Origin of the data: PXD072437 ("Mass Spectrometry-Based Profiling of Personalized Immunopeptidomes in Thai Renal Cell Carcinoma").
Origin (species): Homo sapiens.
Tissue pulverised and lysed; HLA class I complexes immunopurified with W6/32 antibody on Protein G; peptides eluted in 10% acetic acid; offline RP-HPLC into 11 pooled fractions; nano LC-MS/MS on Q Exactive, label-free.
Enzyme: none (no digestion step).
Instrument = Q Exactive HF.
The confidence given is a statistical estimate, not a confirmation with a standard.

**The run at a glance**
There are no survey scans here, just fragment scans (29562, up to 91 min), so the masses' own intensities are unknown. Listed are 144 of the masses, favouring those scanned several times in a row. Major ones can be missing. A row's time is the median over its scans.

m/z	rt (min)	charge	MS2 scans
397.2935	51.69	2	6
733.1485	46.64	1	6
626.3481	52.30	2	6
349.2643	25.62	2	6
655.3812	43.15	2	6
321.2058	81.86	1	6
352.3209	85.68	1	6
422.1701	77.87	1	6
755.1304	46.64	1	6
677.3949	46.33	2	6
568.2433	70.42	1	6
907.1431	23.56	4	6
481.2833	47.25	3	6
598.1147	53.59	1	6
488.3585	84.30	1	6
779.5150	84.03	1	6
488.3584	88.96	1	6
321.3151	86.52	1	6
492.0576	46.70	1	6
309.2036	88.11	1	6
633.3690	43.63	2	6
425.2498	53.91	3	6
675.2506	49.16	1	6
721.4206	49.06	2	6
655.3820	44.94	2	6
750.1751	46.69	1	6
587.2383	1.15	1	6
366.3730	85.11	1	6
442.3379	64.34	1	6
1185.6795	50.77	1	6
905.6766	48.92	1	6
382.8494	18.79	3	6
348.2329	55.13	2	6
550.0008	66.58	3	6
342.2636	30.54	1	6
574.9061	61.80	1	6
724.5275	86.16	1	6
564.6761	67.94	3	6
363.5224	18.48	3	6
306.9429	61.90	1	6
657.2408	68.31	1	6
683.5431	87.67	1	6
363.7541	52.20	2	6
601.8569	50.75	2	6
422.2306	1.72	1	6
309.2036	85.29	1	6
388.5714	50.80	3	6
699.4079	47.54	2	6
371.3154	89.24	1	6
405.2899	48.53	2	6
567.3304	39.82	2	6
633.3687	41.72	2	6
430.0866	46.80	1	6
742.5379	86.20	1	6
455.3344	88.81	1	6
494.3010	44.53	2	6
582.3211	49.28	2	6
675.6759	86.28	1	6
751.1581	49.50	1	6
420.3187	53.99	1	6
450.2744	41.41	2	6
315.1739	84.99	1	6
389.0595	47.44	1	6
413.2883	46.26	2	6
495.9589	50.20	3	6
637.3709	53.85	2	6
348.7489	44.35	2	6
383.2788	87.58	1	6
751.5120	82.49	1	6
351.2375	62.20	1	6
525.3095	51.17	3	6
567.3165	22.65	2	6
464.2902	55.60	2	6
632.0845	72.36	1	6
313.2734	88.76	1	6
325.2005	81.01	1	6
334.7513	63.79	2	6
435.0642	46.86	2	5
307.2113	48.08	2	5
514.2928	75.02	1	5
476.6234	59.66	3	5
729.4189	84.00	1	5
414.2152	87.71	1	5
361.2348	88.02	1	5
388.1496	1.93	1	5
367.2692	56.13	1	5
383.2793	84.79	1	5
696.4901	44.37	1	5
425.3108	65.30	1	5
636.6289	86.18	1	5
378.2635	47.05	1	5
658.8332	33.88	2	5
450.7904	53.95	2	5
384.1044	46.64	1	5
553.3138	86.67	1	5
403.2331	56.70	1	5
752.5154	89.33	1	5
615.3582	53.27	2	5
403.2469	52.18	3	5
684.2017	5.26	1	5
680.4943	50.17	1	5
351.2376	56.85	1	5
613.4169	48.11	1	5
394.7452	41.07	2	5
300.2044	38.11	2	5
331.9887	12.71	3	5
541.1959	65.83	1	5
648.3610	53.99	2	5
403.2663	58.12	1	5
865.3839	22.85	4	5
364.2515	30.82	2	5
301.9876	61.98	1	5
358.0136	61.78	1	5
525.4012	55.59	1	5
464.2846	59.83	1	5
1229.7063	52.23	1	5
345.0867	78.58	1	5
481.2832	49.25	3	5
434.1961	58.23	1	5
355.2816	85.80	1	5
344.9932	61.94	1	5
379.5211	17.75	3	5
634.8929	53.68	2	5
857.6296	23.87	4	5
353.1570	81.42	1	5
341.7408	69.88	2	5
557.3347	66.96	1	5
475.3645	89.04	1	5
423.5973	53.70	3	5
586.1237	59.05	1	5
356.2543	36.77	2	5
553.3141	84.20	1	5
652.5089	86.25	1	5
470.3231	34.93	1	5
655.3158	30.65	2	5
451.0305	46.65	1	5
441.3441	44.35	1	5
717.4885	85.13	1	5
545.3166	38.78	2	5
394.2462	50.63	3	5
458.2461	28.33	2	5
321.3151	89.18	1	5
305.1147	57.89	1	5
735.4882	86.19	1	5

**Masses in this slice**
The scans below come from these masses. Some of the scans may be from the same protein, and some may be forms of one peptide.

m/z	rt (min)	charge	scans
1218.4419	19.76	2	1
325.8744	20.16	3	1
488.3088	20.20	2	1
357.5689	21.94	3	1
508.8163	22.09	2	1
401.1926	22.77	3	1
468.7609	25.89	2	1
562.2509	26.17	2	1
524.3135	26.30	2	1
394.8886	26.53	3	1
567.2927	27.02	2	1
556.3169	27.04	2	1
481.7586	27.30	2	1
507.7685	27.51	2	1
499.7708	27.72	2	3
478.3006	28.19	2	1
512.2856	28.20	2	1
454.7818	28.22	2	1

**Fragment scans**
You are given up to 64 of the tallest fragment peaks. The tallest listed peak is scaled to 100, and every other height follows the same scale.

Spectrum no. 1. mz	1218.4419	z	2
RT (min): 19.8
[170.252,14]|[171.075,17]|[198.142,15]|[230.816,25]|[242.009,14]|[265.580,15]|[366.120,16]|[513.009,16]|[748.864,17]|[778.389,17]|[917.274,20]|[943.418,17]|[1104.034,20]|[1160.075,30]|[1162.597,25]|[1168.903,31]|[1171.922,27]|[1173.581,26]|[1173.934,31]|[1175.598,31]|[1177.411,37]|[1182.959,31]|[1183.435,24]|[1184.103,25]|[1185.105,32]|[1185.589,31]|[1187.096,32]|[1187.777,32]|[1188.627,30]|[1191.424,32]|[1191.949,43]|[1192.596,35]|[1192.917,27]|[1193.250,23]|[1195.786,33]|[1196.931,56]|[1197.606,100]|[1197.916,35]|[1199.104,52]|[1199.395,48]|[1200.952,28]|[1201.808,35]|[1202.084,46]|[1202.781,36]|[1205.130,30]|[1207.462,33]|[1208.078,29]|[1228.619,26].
Labelled peaks: -
Ranking: unknown

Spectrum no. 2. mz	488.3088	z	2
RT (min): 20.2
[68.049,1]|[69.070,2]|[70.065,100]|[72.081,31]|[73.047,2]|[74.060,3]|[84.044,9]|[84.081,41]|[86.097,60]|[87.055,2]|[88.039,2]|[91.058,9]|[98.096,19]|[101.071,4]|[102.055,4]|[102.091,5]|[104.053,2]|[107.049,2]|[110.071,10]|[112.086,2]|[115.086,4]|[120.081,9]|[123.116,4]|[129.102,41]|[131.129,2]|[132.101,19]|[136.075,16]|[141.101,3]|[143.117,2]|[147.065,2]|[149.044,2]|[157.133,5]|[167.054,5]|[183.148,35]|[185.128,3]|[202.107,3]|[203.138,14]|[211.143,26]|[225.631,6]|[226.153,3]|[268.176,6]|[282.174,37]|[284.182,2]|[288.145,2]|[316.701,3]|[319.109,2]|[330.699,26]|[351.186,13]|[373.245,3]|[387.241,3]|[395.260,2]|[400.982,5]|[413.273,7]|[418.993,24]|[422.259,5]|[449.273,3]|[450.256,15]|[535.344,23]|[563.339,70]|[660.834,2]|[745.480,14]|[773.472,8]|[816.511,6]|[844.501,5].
Labelled peaks: 132.101: y1 +L | 203.138: y2 +A | 413.273: y4 +PL | 351.186: b3 +RGH | 450.256: b4 +V | 225.631: b4^2+ | 563.339: b5 +L | 282.174: b5^2+ | 330.699: b6^2+ +P | 773.472: b7 +L | 387.241: b7^2+ | 185.128: y2-18 | 395.260: y4-18 | 422.259: a4 | 535.344: a5 | 745.480: a7 | 183.148: int(LP-28) | 211.143: int(LP) | 70.065: Imm-P | 72.081: Imm-V | 86.097: Imm-L/I | 110.071: Imm-H | 112.086: Imm-R-17
Ranking:
1) RGHVLPLAL (0.98)
Source protein: Pumilio homolog 2 (PUM2, Q8TB72)

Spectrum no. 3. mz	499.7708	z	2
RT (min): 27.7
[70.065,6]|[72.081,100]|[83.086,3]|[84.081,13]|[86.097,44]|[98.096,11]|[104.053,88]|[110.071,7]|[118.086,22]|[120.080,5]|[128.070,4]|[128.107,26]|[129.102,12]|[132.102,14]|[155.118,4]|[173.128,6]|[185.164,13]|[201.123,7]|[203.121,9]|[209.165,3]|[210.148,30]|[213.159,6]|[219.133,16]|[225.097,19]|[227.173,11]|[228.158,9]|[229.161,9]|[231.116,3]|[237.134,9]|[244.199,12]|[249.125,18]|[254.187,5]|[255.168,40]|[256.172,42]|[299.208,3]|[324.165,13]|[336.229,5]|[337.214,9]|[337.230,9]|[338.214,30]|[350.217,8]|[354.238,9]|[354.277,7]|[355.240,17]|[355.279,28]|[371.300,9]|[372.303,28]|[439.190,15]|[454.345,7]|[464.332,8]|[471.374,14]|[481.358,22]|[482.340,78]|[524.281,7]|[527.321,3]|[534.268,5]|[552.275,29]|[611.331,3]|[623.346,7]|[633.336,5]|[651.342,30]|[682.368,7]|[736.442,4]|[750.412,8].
Labelled peaks: 118.086: y1 +V | 249.125: y2 +M | 225.097: b2 +SH | 324.165: b3 +V | 439.190: b4 +D | 552.275: b5 +L | 651.342: b6 +V | 750.412: b7 +V | 231.116: y2-18 | 534.268: b5-18 | 633.336: b6-18 | 524.281: a5 | 623.346: a6 | 72.081: Imm-V | 86.097: Imm-L/I | 104.053: Imm-M | 110.071: Imm-H
Ranking:
1) SHVDLVVMV (0.99)
Source protein: Serine--tRNA ligase, cytoplasmic (SARS1, P49591)

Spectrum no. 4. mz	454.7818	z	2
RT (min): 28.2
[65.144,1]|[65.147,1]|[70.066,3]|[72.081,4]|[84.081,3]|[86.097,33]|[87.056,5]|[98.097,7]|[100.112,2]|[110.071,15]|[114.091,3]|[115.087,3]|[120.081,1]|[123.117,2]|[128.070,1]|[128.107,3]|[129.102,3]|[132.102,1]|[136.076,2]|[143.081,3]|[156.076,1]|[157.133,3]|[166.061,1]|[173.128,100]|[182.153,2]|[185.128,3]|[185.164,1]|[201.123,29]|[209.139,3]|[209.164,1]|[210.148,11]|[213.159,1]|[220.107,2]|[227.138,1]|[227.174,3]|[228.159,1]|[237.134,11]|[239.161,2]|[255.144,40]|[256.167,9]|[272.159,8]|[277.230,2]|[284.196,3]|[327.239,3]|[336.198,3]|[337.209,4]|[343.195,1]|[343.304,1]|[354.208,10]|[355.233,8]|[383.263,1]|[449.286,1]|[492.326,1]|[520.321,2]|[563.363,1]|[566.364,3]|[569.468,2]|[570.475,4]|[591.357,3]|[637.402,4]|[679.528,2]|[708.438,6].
Labelled peaks: 255.144: y2 +HV | 354.208: y3 +V | 566.364: y5 +LV | 637.402: y6 +A | 708.438: y7 +A | 201.123: b2 +SL | 272.159: b3 +A | 343.195: b4 +A | 237.134: y2-18 | 173.128: a2 | 115.087: int(AA-28) | 143.081: int(AA) | 157.133: int(LA-28) | 185.128: int(LA) | 185.164: int(LV-28) | 213.159: int(LV) | 284.196: int(ALV) | 355.233: int(AALV) | 383.263: int(ALVV) | 449.286: int(LVVH) | 72.081: Imm-V | 86.097: Imm-L/I | 110.071: Imm-H
Ranking:
1) SLAALVVHV (0.85)
Source protein: Protocadherin Fat 2 (FAT2, Q9NYQ8)

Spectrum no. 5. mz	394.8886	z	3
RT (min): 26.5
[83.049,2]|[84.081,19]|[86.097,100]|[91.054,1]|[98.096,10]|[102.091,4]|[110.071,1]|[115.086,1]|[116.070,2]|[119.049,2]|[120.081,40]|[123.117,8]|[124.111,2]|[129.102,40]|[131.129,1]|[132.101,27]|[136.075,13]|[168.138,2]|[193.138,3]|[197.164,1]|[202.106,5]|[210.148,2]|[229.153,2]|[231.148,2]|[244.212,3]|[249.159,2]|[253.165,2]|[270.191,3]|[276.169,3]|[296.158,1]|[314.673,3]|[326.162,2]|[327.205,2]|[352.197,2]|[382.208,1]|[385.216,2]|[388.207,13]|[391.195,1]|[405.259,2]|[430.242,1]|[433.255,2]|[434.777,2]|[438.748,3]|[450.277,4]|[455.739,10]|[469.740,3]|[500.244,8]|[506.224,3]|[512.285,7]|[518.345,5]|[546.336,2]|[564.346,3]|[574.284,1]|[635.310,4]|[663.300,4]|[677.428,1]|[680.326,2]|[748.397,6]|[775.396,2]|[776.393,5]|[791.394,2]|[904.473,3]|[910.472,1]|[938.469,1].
Labelled peaks: 132.101: y1 +L | 564.346: y4 +RYL | 677.428: y5 +I | 276.169: b2 +FK | 391.195: b3 +D | 506.224: b4 +D | 775.396: b6 +IR | 388.207: b6^2+ | 938.469: b7 +Y | 469.740: b7^2+ | 546.336: y4-18 | 910.472: a7 | 270.191: int(IR) | 385.216: int(DIR) | 433.255: int(IRY) | 500.244: int(DDIR) | 84.081: Imm-K-17 | 86.097: Imm-L/I | 120.081: Imm-F | 136.075: Imm-Y
Ranking:
1) FKDDIRYLL (0.99)
Source protein: SUMO-activating enzyme subunit 2 (UBA2, Q9UBT2)

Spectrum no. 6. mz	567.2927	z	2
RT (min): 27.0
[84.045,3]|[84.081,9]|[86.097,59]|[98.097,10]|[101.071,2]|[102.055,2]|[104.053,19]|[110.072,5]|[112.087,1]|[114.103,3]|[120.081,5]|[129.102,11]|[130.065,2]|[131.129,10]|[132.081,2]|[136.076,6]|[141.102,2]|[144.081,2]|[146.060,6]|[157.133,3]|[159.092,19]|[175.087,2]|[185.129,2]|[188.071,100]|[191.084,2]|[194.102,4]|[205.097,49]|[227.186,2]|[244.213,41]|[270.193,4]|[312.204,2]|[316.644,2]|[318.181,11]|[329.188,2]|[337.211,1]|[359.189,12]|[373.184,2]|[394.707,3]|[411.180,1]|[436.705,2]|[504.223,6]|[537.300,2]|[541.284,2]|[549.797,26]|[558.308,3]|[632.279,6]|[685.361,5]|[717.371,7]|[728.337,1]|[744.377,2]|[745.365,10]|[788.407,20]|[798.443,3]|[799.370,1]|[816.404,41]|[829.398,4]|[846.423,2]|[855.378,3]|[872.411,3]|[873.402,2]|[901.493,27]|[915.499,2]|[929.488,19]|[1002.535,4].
Labelled peaks: 205.097: y1 +W | 318.181: y2 +L | 915.499: y7 | 1002.535: y8 +S | 504.223: b4 | 632.279: b5 +Q | 316.644: b5^2+ | 745.365: b6 +L | 373.184: b6^2+ | 816.404: b7 +A | 929.488: b8 +L | 728.337: b6-17 | 799.370: b7-17 | 191.084: a2 | 717.371: a6 | 788.407: a7 | 901.493: a8 | 157.133: int(LA-28) | 185.129: int(LA) | 84.045: Imm-E-18 | 86.097: Imm-L/I | 101.071: Imm-Q | 102.055: Imm-E | 104.053: Imm-M | 112.087: Imm-R-17 | 159.092: Imm-W
Ranking:
1) MSERQLALW (0.99)
Source protein: Coronin-1C (CORO1C, Q9ULV4) (or a close relative)

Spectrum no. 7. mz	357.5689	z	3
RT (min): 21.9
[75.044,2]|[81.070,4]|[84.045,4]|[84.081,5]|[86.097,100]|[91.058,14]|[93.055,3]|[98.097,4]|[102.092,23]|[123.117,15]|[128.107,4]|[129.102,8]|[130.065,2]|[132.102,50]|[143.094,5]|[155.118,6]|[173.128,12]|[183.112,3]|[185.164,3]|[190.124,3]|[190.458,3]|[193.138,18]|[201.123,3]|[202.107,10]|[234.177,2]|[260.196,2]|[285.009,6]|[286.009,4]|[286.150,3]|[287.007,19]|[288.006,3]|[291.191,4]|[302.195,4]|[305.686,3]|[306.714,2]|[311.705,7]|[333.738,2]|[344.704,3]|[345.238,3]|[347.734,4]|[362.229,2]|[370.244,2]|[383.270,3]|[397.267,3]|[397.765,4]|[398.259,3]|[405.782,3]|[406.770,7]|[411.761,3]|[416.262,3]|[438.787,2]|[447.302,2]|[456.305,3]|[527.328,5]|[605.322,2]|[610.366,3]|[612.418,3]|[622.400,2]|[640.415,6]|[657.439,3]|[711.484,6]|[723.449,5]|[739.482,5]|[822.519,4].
Labelled peaks: 132.102: y1 +L | 286.150: b2 +ER | 527.328: b4 +LK | 640.415: b5 +L | 739.482: b6 +V | 370.244: b6^2+ | 622.400: b5-18 | 311.705: b5-18^2+ | 822.519: b7-18 | 411.761: b7-18^2+ | 612.418: a5 | 711.484: a6 | 173.128: int(VT-28) | 183.112: int(VT-18) | 201.123: int(VT) | 84.045: Imm-E-18 | 84.081: Imm-K-17 | 86.097: Imm-L/I
Ranking:
1) ERLKLVTVL (0.75)
2) VRLTGLVTVL (0.20)
Another sequence also explains some of the peaks.
Source protein: Zinc transporter ZIP9 (SLC39A9, Q9NUM3), if the peptide is right

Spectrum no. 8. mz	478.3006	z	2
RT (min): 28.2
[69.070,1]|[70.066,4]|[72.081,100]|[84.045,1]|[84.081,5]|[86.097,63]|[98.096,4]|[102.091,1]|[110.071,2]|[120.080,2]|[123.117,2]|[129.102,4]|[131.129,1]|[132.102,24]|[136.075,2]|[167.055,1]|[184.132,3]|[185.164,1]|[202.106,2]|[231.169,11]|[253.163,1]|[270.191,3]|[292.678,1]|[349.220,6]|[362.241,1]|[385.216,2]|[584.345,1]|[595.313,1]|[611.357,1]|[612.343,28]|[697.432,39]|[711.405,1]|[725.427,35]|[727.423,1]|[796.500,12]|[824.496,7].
Labelled peaks: 132.102: y1 +L | 231.169: y2 +V | 270.191: b2 +LR | 385.216: b3 +D | 612.343: b6 +LGG | 725.427: b7 +I | 824.496: b8 +V | 253.163: b2-17 | 595.313: b6-17 | 584.345: a6 | 697.432: a7 | 796.500: a8 | 72.081: Imm-V | 86.097: Imm-L/I
Ranking:
1) LRDLGGIVL (0.60)
2) KAANNLIVL (0.30)
3) IDRINLVI (0.05)
Another sequence also explains some of the peaks.
Source protein: Aconitate hydratase, mitochondrial (ACO2, Q99798), if the peptide is right

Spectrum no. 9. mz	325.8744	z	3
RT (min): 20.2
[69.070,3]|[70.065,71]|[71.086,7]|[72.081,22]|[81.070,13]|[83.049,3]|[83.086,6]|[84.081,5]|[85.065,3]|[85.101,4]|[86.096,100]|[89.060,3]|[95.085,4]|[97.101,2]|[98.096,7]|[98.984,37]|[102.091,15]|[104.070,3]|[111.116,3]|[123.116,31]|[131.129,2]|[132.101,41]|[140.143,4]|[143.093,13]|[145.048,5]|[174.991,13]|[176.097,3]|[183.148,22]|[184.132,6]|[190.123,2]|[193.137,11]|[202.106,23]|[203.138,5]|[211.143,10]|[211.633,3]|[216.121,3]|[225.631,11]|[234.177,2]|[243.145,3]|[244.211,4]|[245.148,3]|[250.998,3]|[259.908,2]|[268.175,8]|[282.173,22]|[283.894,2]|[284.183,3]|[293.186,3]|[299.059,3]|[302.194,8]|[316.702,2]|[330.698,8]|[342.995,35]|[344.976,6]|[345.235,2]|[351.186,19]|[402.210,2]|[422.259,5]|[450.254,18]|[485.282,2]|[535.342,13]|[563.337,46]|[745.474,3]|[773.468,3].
The same neutral mass as scan 2, at another charge and at about the same time. Recurring here: scan 2's b4, b4^2+, b5, b5^2+, b6^2+, b7, y1 and y2.
Labelled peaks: 132.101: y1 +L | 203.138: y2 +A | 351.186: b3 +RGH | 176.097: b3^2+ | 450.254: b4 +V | 225.631: b4^2+ | 563.337: b5 +L | 282.173: b5^2+ | 330.698: b6^2+ +P | 773.468: b7 +L | 422.259: a4 | 535.342: a5 | 745.474: a7 | 183.148: int(LP-28) | 211.143: int(LP) | 70.065: Imm-P | 72.081: Imm-V | 86.096: Imm-L/I
Ranking:
1) RGHVLPLAL (0.99)
Source protein: Pumilio homolog 2 (PUM2, Q8TB72)

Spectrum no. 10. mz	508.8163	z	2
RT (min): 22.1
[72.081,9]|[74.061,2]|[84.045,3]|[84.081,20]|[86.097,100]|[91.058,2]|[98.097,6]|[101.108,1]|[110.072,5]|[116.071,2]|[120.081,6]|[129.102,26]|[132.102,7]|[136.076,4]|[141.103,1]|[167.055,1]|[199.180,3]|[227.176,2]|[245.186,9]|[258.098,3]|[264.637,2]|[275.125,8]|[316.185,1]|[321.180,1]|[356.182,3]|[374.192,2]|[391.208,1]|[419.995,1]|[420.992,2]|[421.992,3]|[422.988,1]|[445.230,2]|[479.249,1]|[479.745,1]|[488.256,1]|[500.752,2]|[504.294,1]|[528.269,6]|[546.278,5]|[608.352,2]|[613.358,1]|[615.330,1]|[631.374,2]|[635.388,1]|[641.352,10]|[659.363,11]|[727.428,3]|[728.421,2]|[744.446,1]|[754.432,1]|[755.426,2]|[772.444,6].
Labelled peaks: 132.102: y1 +I | 245.186: y2 +L | 275.125: b2 +HH | 374.192: b3 +V | 445.230: b4 +A | 546.278: b5 +T | 659.363: b6 +I | 772.444: b7 +I | 227.176: y2-18 | 356.182: b3-18 | 528.269: b5-18 | 264.637: b5-18^2+ | 641.352: b6-18 | 321.180: b6-18^2+ | 754.432: b7-18 | 744.446: a7 | 72.081: Imm-V | 74.061: Imm-T | 86.097: Imm-L/I | 110.072: Imm-H
Ranking:
1) HHVATIILI (0.98)
Source protein: Ceramide synthase 2 (CERS2, Q96G23)

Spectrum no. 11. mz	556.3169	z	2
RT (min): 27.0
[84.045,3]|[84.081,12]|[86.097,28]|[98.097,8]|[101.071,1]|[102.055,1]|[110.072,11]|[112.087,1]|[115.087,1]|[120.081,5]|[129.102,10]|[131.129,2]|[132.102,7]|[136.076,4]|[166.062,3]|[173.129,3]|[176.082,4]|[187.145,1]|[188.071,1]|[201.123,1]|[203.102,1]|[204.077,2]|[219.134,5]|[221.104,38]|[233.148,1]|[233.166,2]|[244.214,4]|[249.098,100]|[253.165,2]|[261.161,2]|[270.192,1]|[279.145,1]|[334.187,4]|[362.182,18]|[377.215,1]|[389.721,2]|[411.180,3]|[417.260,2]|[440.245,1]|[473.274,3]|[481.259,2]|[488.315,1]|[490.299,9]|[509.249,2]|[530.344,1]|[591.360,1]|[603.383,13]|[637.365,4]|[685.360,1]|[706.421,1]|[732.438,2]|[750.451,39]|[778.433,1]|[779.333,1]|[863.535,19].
Labelled peaks: 132.102: y1 +L | 233.148: y2 +T | 490.299: y4 +RT | 603.383: y5 +L | 750.451: y6 +F | 863.535: y7 +I | 249.098: b2 +(-17.03)-QH | 362.182: b3 +I | 509.249: b4 +F | 778.433: b6 +LR | 389.721: b6^2+ | 440.245: b7^2+ +T | 473.274: y4-17 | 732.438: y6-18 | 84.045: a1 | 221.104: a2 | 334.187: a3 | 481.259: a4 | 203.102: int(TT) | 233.166: int(IF-28) | 261.161: int(IF) | 270.192: int(LR) | 417.260: int(FLR) | 530.344: int(IFLR) | 86.097: Imm-L/I | 101.071: Imm-Q | 110.072: Imm-H | 112.087: Imm-R-17 | 120.081: Imm-F
Ranking:
1) (-17.03)-QHIFLRTTL (0.99)
Source protein: Inositol 1,4,5-trisphosphate-gated calcium channel ITPR2 (ITPR2, Q14571)

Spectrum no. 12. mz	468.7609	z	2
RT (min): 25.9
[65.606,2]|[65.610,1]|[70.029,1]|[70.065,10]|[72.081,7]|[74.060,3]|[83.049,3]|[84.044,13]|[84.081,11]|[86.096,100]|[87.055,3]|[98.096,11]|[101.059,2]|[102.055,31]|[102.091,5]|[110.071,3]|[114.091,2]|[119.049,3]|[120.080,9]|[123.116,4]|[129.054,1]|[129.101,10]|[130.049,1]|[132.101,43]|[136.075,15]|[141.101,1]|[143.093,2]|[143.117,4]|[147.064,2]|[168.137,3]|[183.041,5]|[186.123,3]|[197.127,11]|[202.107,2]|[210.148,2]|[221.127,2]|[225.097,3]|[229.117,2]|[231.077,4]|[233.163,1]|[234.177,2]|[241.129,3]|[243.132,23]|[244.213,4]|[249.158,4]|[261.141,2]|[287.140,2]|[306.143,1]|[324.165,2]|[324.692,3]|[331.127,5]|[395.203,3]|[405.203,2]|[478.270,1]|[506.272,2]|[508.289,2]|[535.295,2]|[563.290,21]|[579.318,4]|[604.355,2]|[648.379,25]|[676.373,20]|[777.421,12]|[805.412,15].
Labelled peaks: 132.101: y1 +L | 261.141: y2 +E | 506.272: b4 | 563.290: b5 +G | 676.373: b6 +L | 805.412: b7 +E | 114.091: y1-18 | 243.132: y2-18 | 241.129: b2-17 | 74.060: a1 | 535.295: a5 | 648.379: a6 | 777.421: a7 | 306.143: int(TFG) | 84.044: Imm-E-18 | 86.096: Imm-L/I | 102.055: Imm-E | 120.080: Imm-F
Ranking:
1) TRTFGLEL (0.90)
Source protein: Protein MON2 homolog (MON2, Q7Z3U7)

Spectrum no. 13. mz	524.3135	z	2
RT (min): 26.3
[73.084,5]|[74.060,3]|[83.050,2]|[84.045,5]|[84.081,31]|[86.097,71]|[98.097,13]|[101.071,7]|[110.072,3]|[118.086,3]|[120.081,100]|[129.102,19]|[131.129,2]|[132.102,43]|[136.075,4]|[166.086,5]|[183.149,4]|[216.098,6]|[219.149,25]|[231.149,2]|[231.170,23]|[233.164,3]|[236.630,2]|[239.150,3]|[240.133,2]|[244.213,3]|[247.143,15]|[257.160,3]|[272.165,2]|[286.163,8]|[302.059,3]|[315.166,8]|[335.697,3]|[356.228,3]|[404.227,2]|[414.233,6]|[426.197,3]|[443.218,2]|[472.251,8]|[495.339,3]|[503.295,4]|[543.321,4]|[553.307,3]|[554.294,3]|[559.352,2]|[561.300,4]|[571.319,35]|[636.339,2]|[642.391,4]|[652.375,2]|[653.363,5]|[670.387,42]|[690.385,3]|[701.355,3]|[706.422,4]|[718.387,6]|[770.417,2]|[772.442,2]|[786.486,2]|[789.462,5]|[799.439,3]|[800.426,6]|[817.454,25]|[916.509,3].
Labelled peaks: 132.102: y1 +L | 231.170: y2 +V | 257.160: b2 +KQ | 472.251: b4 +SQ | 236.630: b4^2+ | 571.319: b5 +V | 286.163: b5^2+ | 670.387: b6 +V | 335.697: b6^2+ | 817.454: b7 +F | 239.150: b2-18 | 240.133: b2-17 | 553.307: b5-18 | 554.294: b5-17 | 652.375: b6-18 | 653.363: b6-17 | 799.439: b7-18 | 800.426: b7-17 | 543.321: a5 | 642.391: a6 | 789.462: a7 | 216.098: int(QS) | 219.149: int(VF-28) | 247.143: int(VF) | 315.166: int(SQV) | 414.233: int(SQVV) | 84.045: Imm-Q-17 | 84.081: Imm-K-17 | 86.097: Imm-L/I | 101.071: Imm-Q | 120.081: Imm-F
Ranking:
1) KQSQVVFVL (0.99)
Source protein: Hemicentin-1 (HMCN1, Q96RW7) (or a close relative)

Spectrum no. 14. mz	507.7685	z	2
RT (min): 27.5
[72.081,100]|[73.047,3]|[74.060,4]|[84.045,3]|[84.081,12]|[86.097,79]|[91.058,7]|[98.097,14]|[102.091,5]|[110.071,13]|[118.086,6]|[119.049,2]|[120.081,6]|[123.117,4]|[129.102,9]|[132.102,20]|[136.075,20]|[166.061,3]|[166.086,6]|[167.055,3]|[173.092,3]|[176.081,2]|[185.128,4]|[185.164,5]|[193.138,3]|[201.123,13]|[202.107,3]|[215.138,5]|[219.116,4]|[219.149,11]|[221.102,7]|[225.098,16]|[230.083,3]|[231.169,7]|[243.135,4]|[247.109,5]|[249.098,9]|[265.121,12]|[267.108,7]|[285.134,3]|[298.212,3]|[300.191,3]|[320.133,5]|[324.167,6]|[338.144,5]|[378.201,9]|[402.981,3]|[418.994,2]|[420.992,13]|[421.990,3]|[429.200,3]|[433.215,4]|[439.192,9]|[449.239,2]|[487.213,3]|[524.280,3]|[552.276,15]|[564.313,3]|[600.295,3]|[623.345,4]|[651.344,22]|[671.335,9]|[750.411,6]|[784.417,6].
Compared with scan 3, this peptide measures about 16.00 Da heavier. Shared peaks include scan 3's b2, b3, b4, b5, b6, b7 and y1. Moved by the same mass: scan 3's y2 to 265.121.
Labelled peaks: 118.086: y1 +V | 265.121: y2 +M(+15.99) | 225.098: b2 +SH | 324.167: b3 +V | 439.192: b4 +D | 552.276: b5 +L | 651.344: b6 +V | 750.411: b7 +V | 201.123: y2-64 | 247.109: y2-18 | 300.191: y3-64 | 524.280: a5 | 623.345: a6 | 72.081: Imm-V | 86.097: Imm-L/I | 110.071: Imm-H
Ranking:
1) SHVDLVVM(+15.99)V (0.99)
Source protein: Serine--tRNA ligase, cytoplasmic (SARS1, P49591)

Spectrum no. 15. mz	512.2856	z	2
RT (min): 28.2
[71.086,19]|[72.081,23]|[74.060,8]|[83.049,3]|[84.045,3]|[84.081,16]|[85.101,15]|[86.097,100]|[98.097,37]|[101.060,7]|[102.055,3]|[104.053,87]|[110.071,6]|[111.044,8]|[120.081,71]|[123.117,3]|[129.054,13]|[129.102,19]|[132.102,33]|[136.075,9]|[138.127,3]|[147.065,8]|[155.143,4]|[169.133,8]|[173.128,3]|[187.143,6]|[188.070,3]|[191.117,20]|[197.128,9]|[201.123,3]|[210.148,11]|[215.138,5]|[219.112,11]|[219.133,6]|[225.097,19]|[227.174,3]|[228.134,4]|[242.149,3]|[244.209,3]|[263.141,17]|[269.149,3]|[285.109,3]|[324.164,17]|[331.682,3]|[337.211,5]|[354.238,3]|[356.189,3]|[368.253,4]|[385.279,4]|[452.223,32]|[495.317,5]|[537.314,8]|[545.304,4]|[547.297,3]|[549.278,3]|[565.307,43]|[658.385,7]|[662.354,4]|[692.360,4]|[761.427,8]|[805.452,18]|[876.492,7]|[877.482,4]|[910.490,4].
Labelled peaks: 132.102: y1 +L | 263.141: y2 +M | 225.097: b2 +SH | 324.164: b3 +V | 452.223: b4 +Q | 565.307: b5 +I | 662.354: b6 +P | 331.682: b6^2+ | 761.427: b7 +V | 547.297: b5-18 | 537.314: a5 | 169.133: int(PV-28) | 197.128: int(PV) | 228.134: int(VQ) | 242.149: int(QI) | 72.081: Imm-V | 84.045: Imm-Q-17 | 86.097: Imm-L/I | 104.053: Imm-M | 110.071: Imm-H
Ranking:
1) SHVQIPVML (0.99)
Source protein: Phosphatidylinositol 5-phosphate 4-kinase type-2 alpha (PIP4K2A, P48426)

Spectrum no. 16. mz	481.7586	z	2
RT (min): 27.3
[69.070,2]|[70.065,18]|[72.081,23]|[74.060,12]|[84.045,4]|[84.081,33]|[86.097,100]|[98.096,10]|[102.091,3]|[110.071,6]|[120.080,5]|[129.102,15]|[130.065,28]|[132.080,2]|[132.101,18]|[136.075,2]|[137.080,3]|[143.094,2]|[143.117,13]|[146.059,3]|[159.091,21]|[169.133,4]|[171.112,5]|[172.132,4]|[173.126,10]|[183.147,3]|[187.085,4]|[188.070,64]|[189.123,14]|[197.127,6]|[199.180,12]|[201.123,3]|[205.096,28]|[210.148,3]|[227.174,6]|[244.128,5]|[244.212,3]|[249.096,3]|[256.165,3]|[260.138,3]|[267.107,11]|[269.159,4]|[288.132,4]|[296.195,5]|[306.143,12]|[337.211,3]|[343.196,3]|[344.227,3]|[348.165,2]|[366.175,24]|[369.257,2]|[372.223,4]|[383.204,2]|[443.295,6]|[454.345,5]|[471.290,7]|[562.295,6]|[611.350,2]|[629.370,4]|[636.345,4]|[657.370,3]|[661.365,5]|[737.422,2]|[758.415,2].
Labelled peaks: 205.096: y1 +W | 306.143: y2 +T | 372.223: b4 | 471.290: b5 +V | 657.370: b6 +W | 758.415: b7 +T | 187.085: y1-18 | 288.132: y2-18 | 344.227: a4 | 443.295: a5 | 629.370: a6 | 72.081: Imm-V | 74.060: Imm-T | 84.081: Imm-K-17 | 159.091: Imm-W
Ranking:
1) KSGVVWTW (0.80)
Source protein: E3 ubiquitin-protein ligase HERC2 (HERC2, O95714), if the peptide is right

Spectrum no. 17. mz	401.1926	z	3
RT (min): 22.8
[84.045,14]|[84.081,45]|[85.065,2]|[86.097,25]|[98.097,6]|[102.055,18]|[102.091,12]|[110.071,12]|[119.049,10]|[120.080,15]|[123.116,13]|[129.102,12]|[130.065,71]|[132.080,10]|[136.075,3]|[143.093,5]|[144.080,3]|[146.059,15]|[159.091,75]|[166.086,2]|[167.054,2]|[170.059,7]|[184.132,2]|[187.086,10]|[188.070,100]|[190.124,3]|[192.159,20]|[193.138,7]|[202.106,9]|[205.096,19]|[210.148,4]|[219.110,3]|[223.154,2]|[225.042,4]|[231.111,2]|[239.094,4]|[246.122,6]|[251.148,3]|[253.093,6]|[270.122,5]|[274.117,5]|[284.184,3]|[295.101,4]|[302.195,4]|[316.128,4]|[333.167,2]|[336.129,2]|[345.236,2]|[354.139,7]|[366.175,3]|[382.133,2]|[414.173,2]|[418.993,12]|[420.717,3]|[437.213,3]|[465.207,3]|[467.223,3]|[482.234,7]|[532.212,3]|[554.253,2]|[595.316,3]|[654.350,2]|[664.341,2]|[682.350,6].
Labelled peaks: 205.096: y1 +W | 482.234: b4 | 595.316: b5 +L | 682.350: b6 +S | 187.086: y1-18 | 316.128: y2-18 | 465.207: b4-17 | 664.341: b6-18 | 333.167: b6-17^2+ | 336.129: int(TDH-18) | 354.139: int(TDH) | 366.175: int(DHL) | 467.223: int(TDHL) | 84.045: Imm-E-18 | 84.081: Imm-K-17 | 86.097: Imm-L/I | 102.055: Imm-E | 110.071: Imm-H | 159.091: Imm-W
Ranking:
1) KTDHLSWEW (0.99)
Source protein: Rho GDP-dissociation inhibitor 1 (ARHGDIA, P52565)

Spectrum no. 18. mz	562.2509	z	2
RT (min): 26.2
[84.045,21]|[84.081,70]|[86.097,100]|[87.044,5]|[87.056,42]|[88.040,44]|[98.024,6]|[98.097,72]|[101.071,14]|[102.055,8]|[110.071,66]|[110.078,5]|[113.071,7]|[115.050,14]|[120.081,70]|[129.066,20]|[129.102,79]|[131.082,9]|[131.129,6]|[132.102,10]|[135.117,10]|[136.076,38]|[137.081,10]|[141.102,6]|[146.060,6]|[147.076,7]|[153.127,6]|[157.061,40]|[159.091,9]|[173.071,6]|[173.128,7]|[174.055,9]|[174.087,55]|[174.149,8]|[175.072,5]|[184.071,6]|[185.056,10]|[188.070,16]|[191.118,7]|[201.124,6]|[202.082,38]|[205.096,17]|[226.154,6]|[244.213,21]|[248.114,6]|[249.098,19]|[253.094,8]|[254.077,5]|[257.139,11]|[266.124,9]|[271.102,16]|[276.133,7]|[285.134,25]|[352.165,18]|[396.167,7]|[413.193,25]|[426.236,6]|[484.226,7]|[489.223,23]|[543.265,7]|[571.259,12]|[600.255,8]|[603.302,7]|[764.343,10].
Labelled peaks: 205.096: y1 +W | 352.165: y2 +F | 489.223: y3 +H | 764.343: y5 +FQ | 202.082: b2 +NS | 600.255: y4-17 | 184.071: b2-18 | 185.056: b2-17 | 271.102: b3-18 | 87.056: a1 | 174.087: a2 | 413.193: int(FQH) | 484.226: int(AFQH) | 84.045: Imm-Q-17 | 101.071: Imm-Q | 110.071: Imm-H | 120.081: Imm-F | 159.091: Imm-W
Ranking:
1) NSSAFQHFW (0.99)
Source protein: Protein mono-ADP-ribosyltransferase PARP16 (PARP16, Q8N5Y8)

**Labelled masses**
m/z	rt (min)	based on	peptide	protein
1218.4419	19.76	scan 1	unknown	-
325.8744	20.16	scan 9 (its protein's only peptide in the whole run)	RGHVLPLAL	PUM2 (rests on one peptide)
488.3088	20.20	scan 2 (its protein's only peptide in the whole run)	RGHVLPLAL	PUM2 (rests on one peptide)
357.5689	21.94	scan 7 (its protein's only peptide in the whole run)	ERLKLVTVL (uncertain)	SLC39A9, if the peptide is right (rests on one peptide)
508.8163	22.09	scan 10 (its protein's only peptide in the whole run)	HHVATIILI	CERS2 (rests on one peptide)
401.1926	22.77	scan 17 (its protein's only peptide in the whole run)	KTDHLSWEW	ARHGDIA (rests on one peptide)
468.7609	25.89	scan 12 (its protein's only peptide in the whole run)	TRTFGLEL	MON2 (rests on one peptide)
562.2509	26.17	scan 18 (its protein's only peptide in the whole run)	NSSAFQHFW	PARP16 (rests on one peptide)
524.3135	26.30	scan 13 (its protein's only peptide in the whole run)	KQSQVVFVL	HMCN1 (or a close relative) (rests on one peptide)
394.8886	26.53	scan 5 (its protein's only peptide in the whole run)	FKDDIRYLL	UBA2 (rests on one peptide)
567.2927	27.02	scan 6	MSERQLALW	CORO1C (or a close relative)
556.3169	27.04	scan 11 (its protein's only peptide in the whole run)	(-17.03)-QHIFLRTTL	ITPR2 (rests on one peptide)
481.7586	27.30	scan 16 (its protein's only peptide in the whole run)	KSGVVWTW (uncertain)	HERC2, if the peptide is right (rests on one peptide)
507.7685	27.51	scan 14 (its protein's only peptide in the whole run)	SHVDLVVM(+15.99)V	SARS1 (rests on one peptide)
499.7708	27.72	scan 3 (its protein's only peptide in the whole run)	SHVDLVVMV	SARS1 (rests on one peptide)
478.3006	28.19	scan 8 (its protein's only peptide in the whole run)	LRDLGGIVL (uncertain)	ACO2, if the peptide is right (rests on one peptide)
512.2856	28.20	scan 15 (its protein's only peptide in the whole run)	SHVQIPVML	PIP4K2A (rests on one peptide)
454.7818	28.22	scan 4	SLAALVVHV	FAT2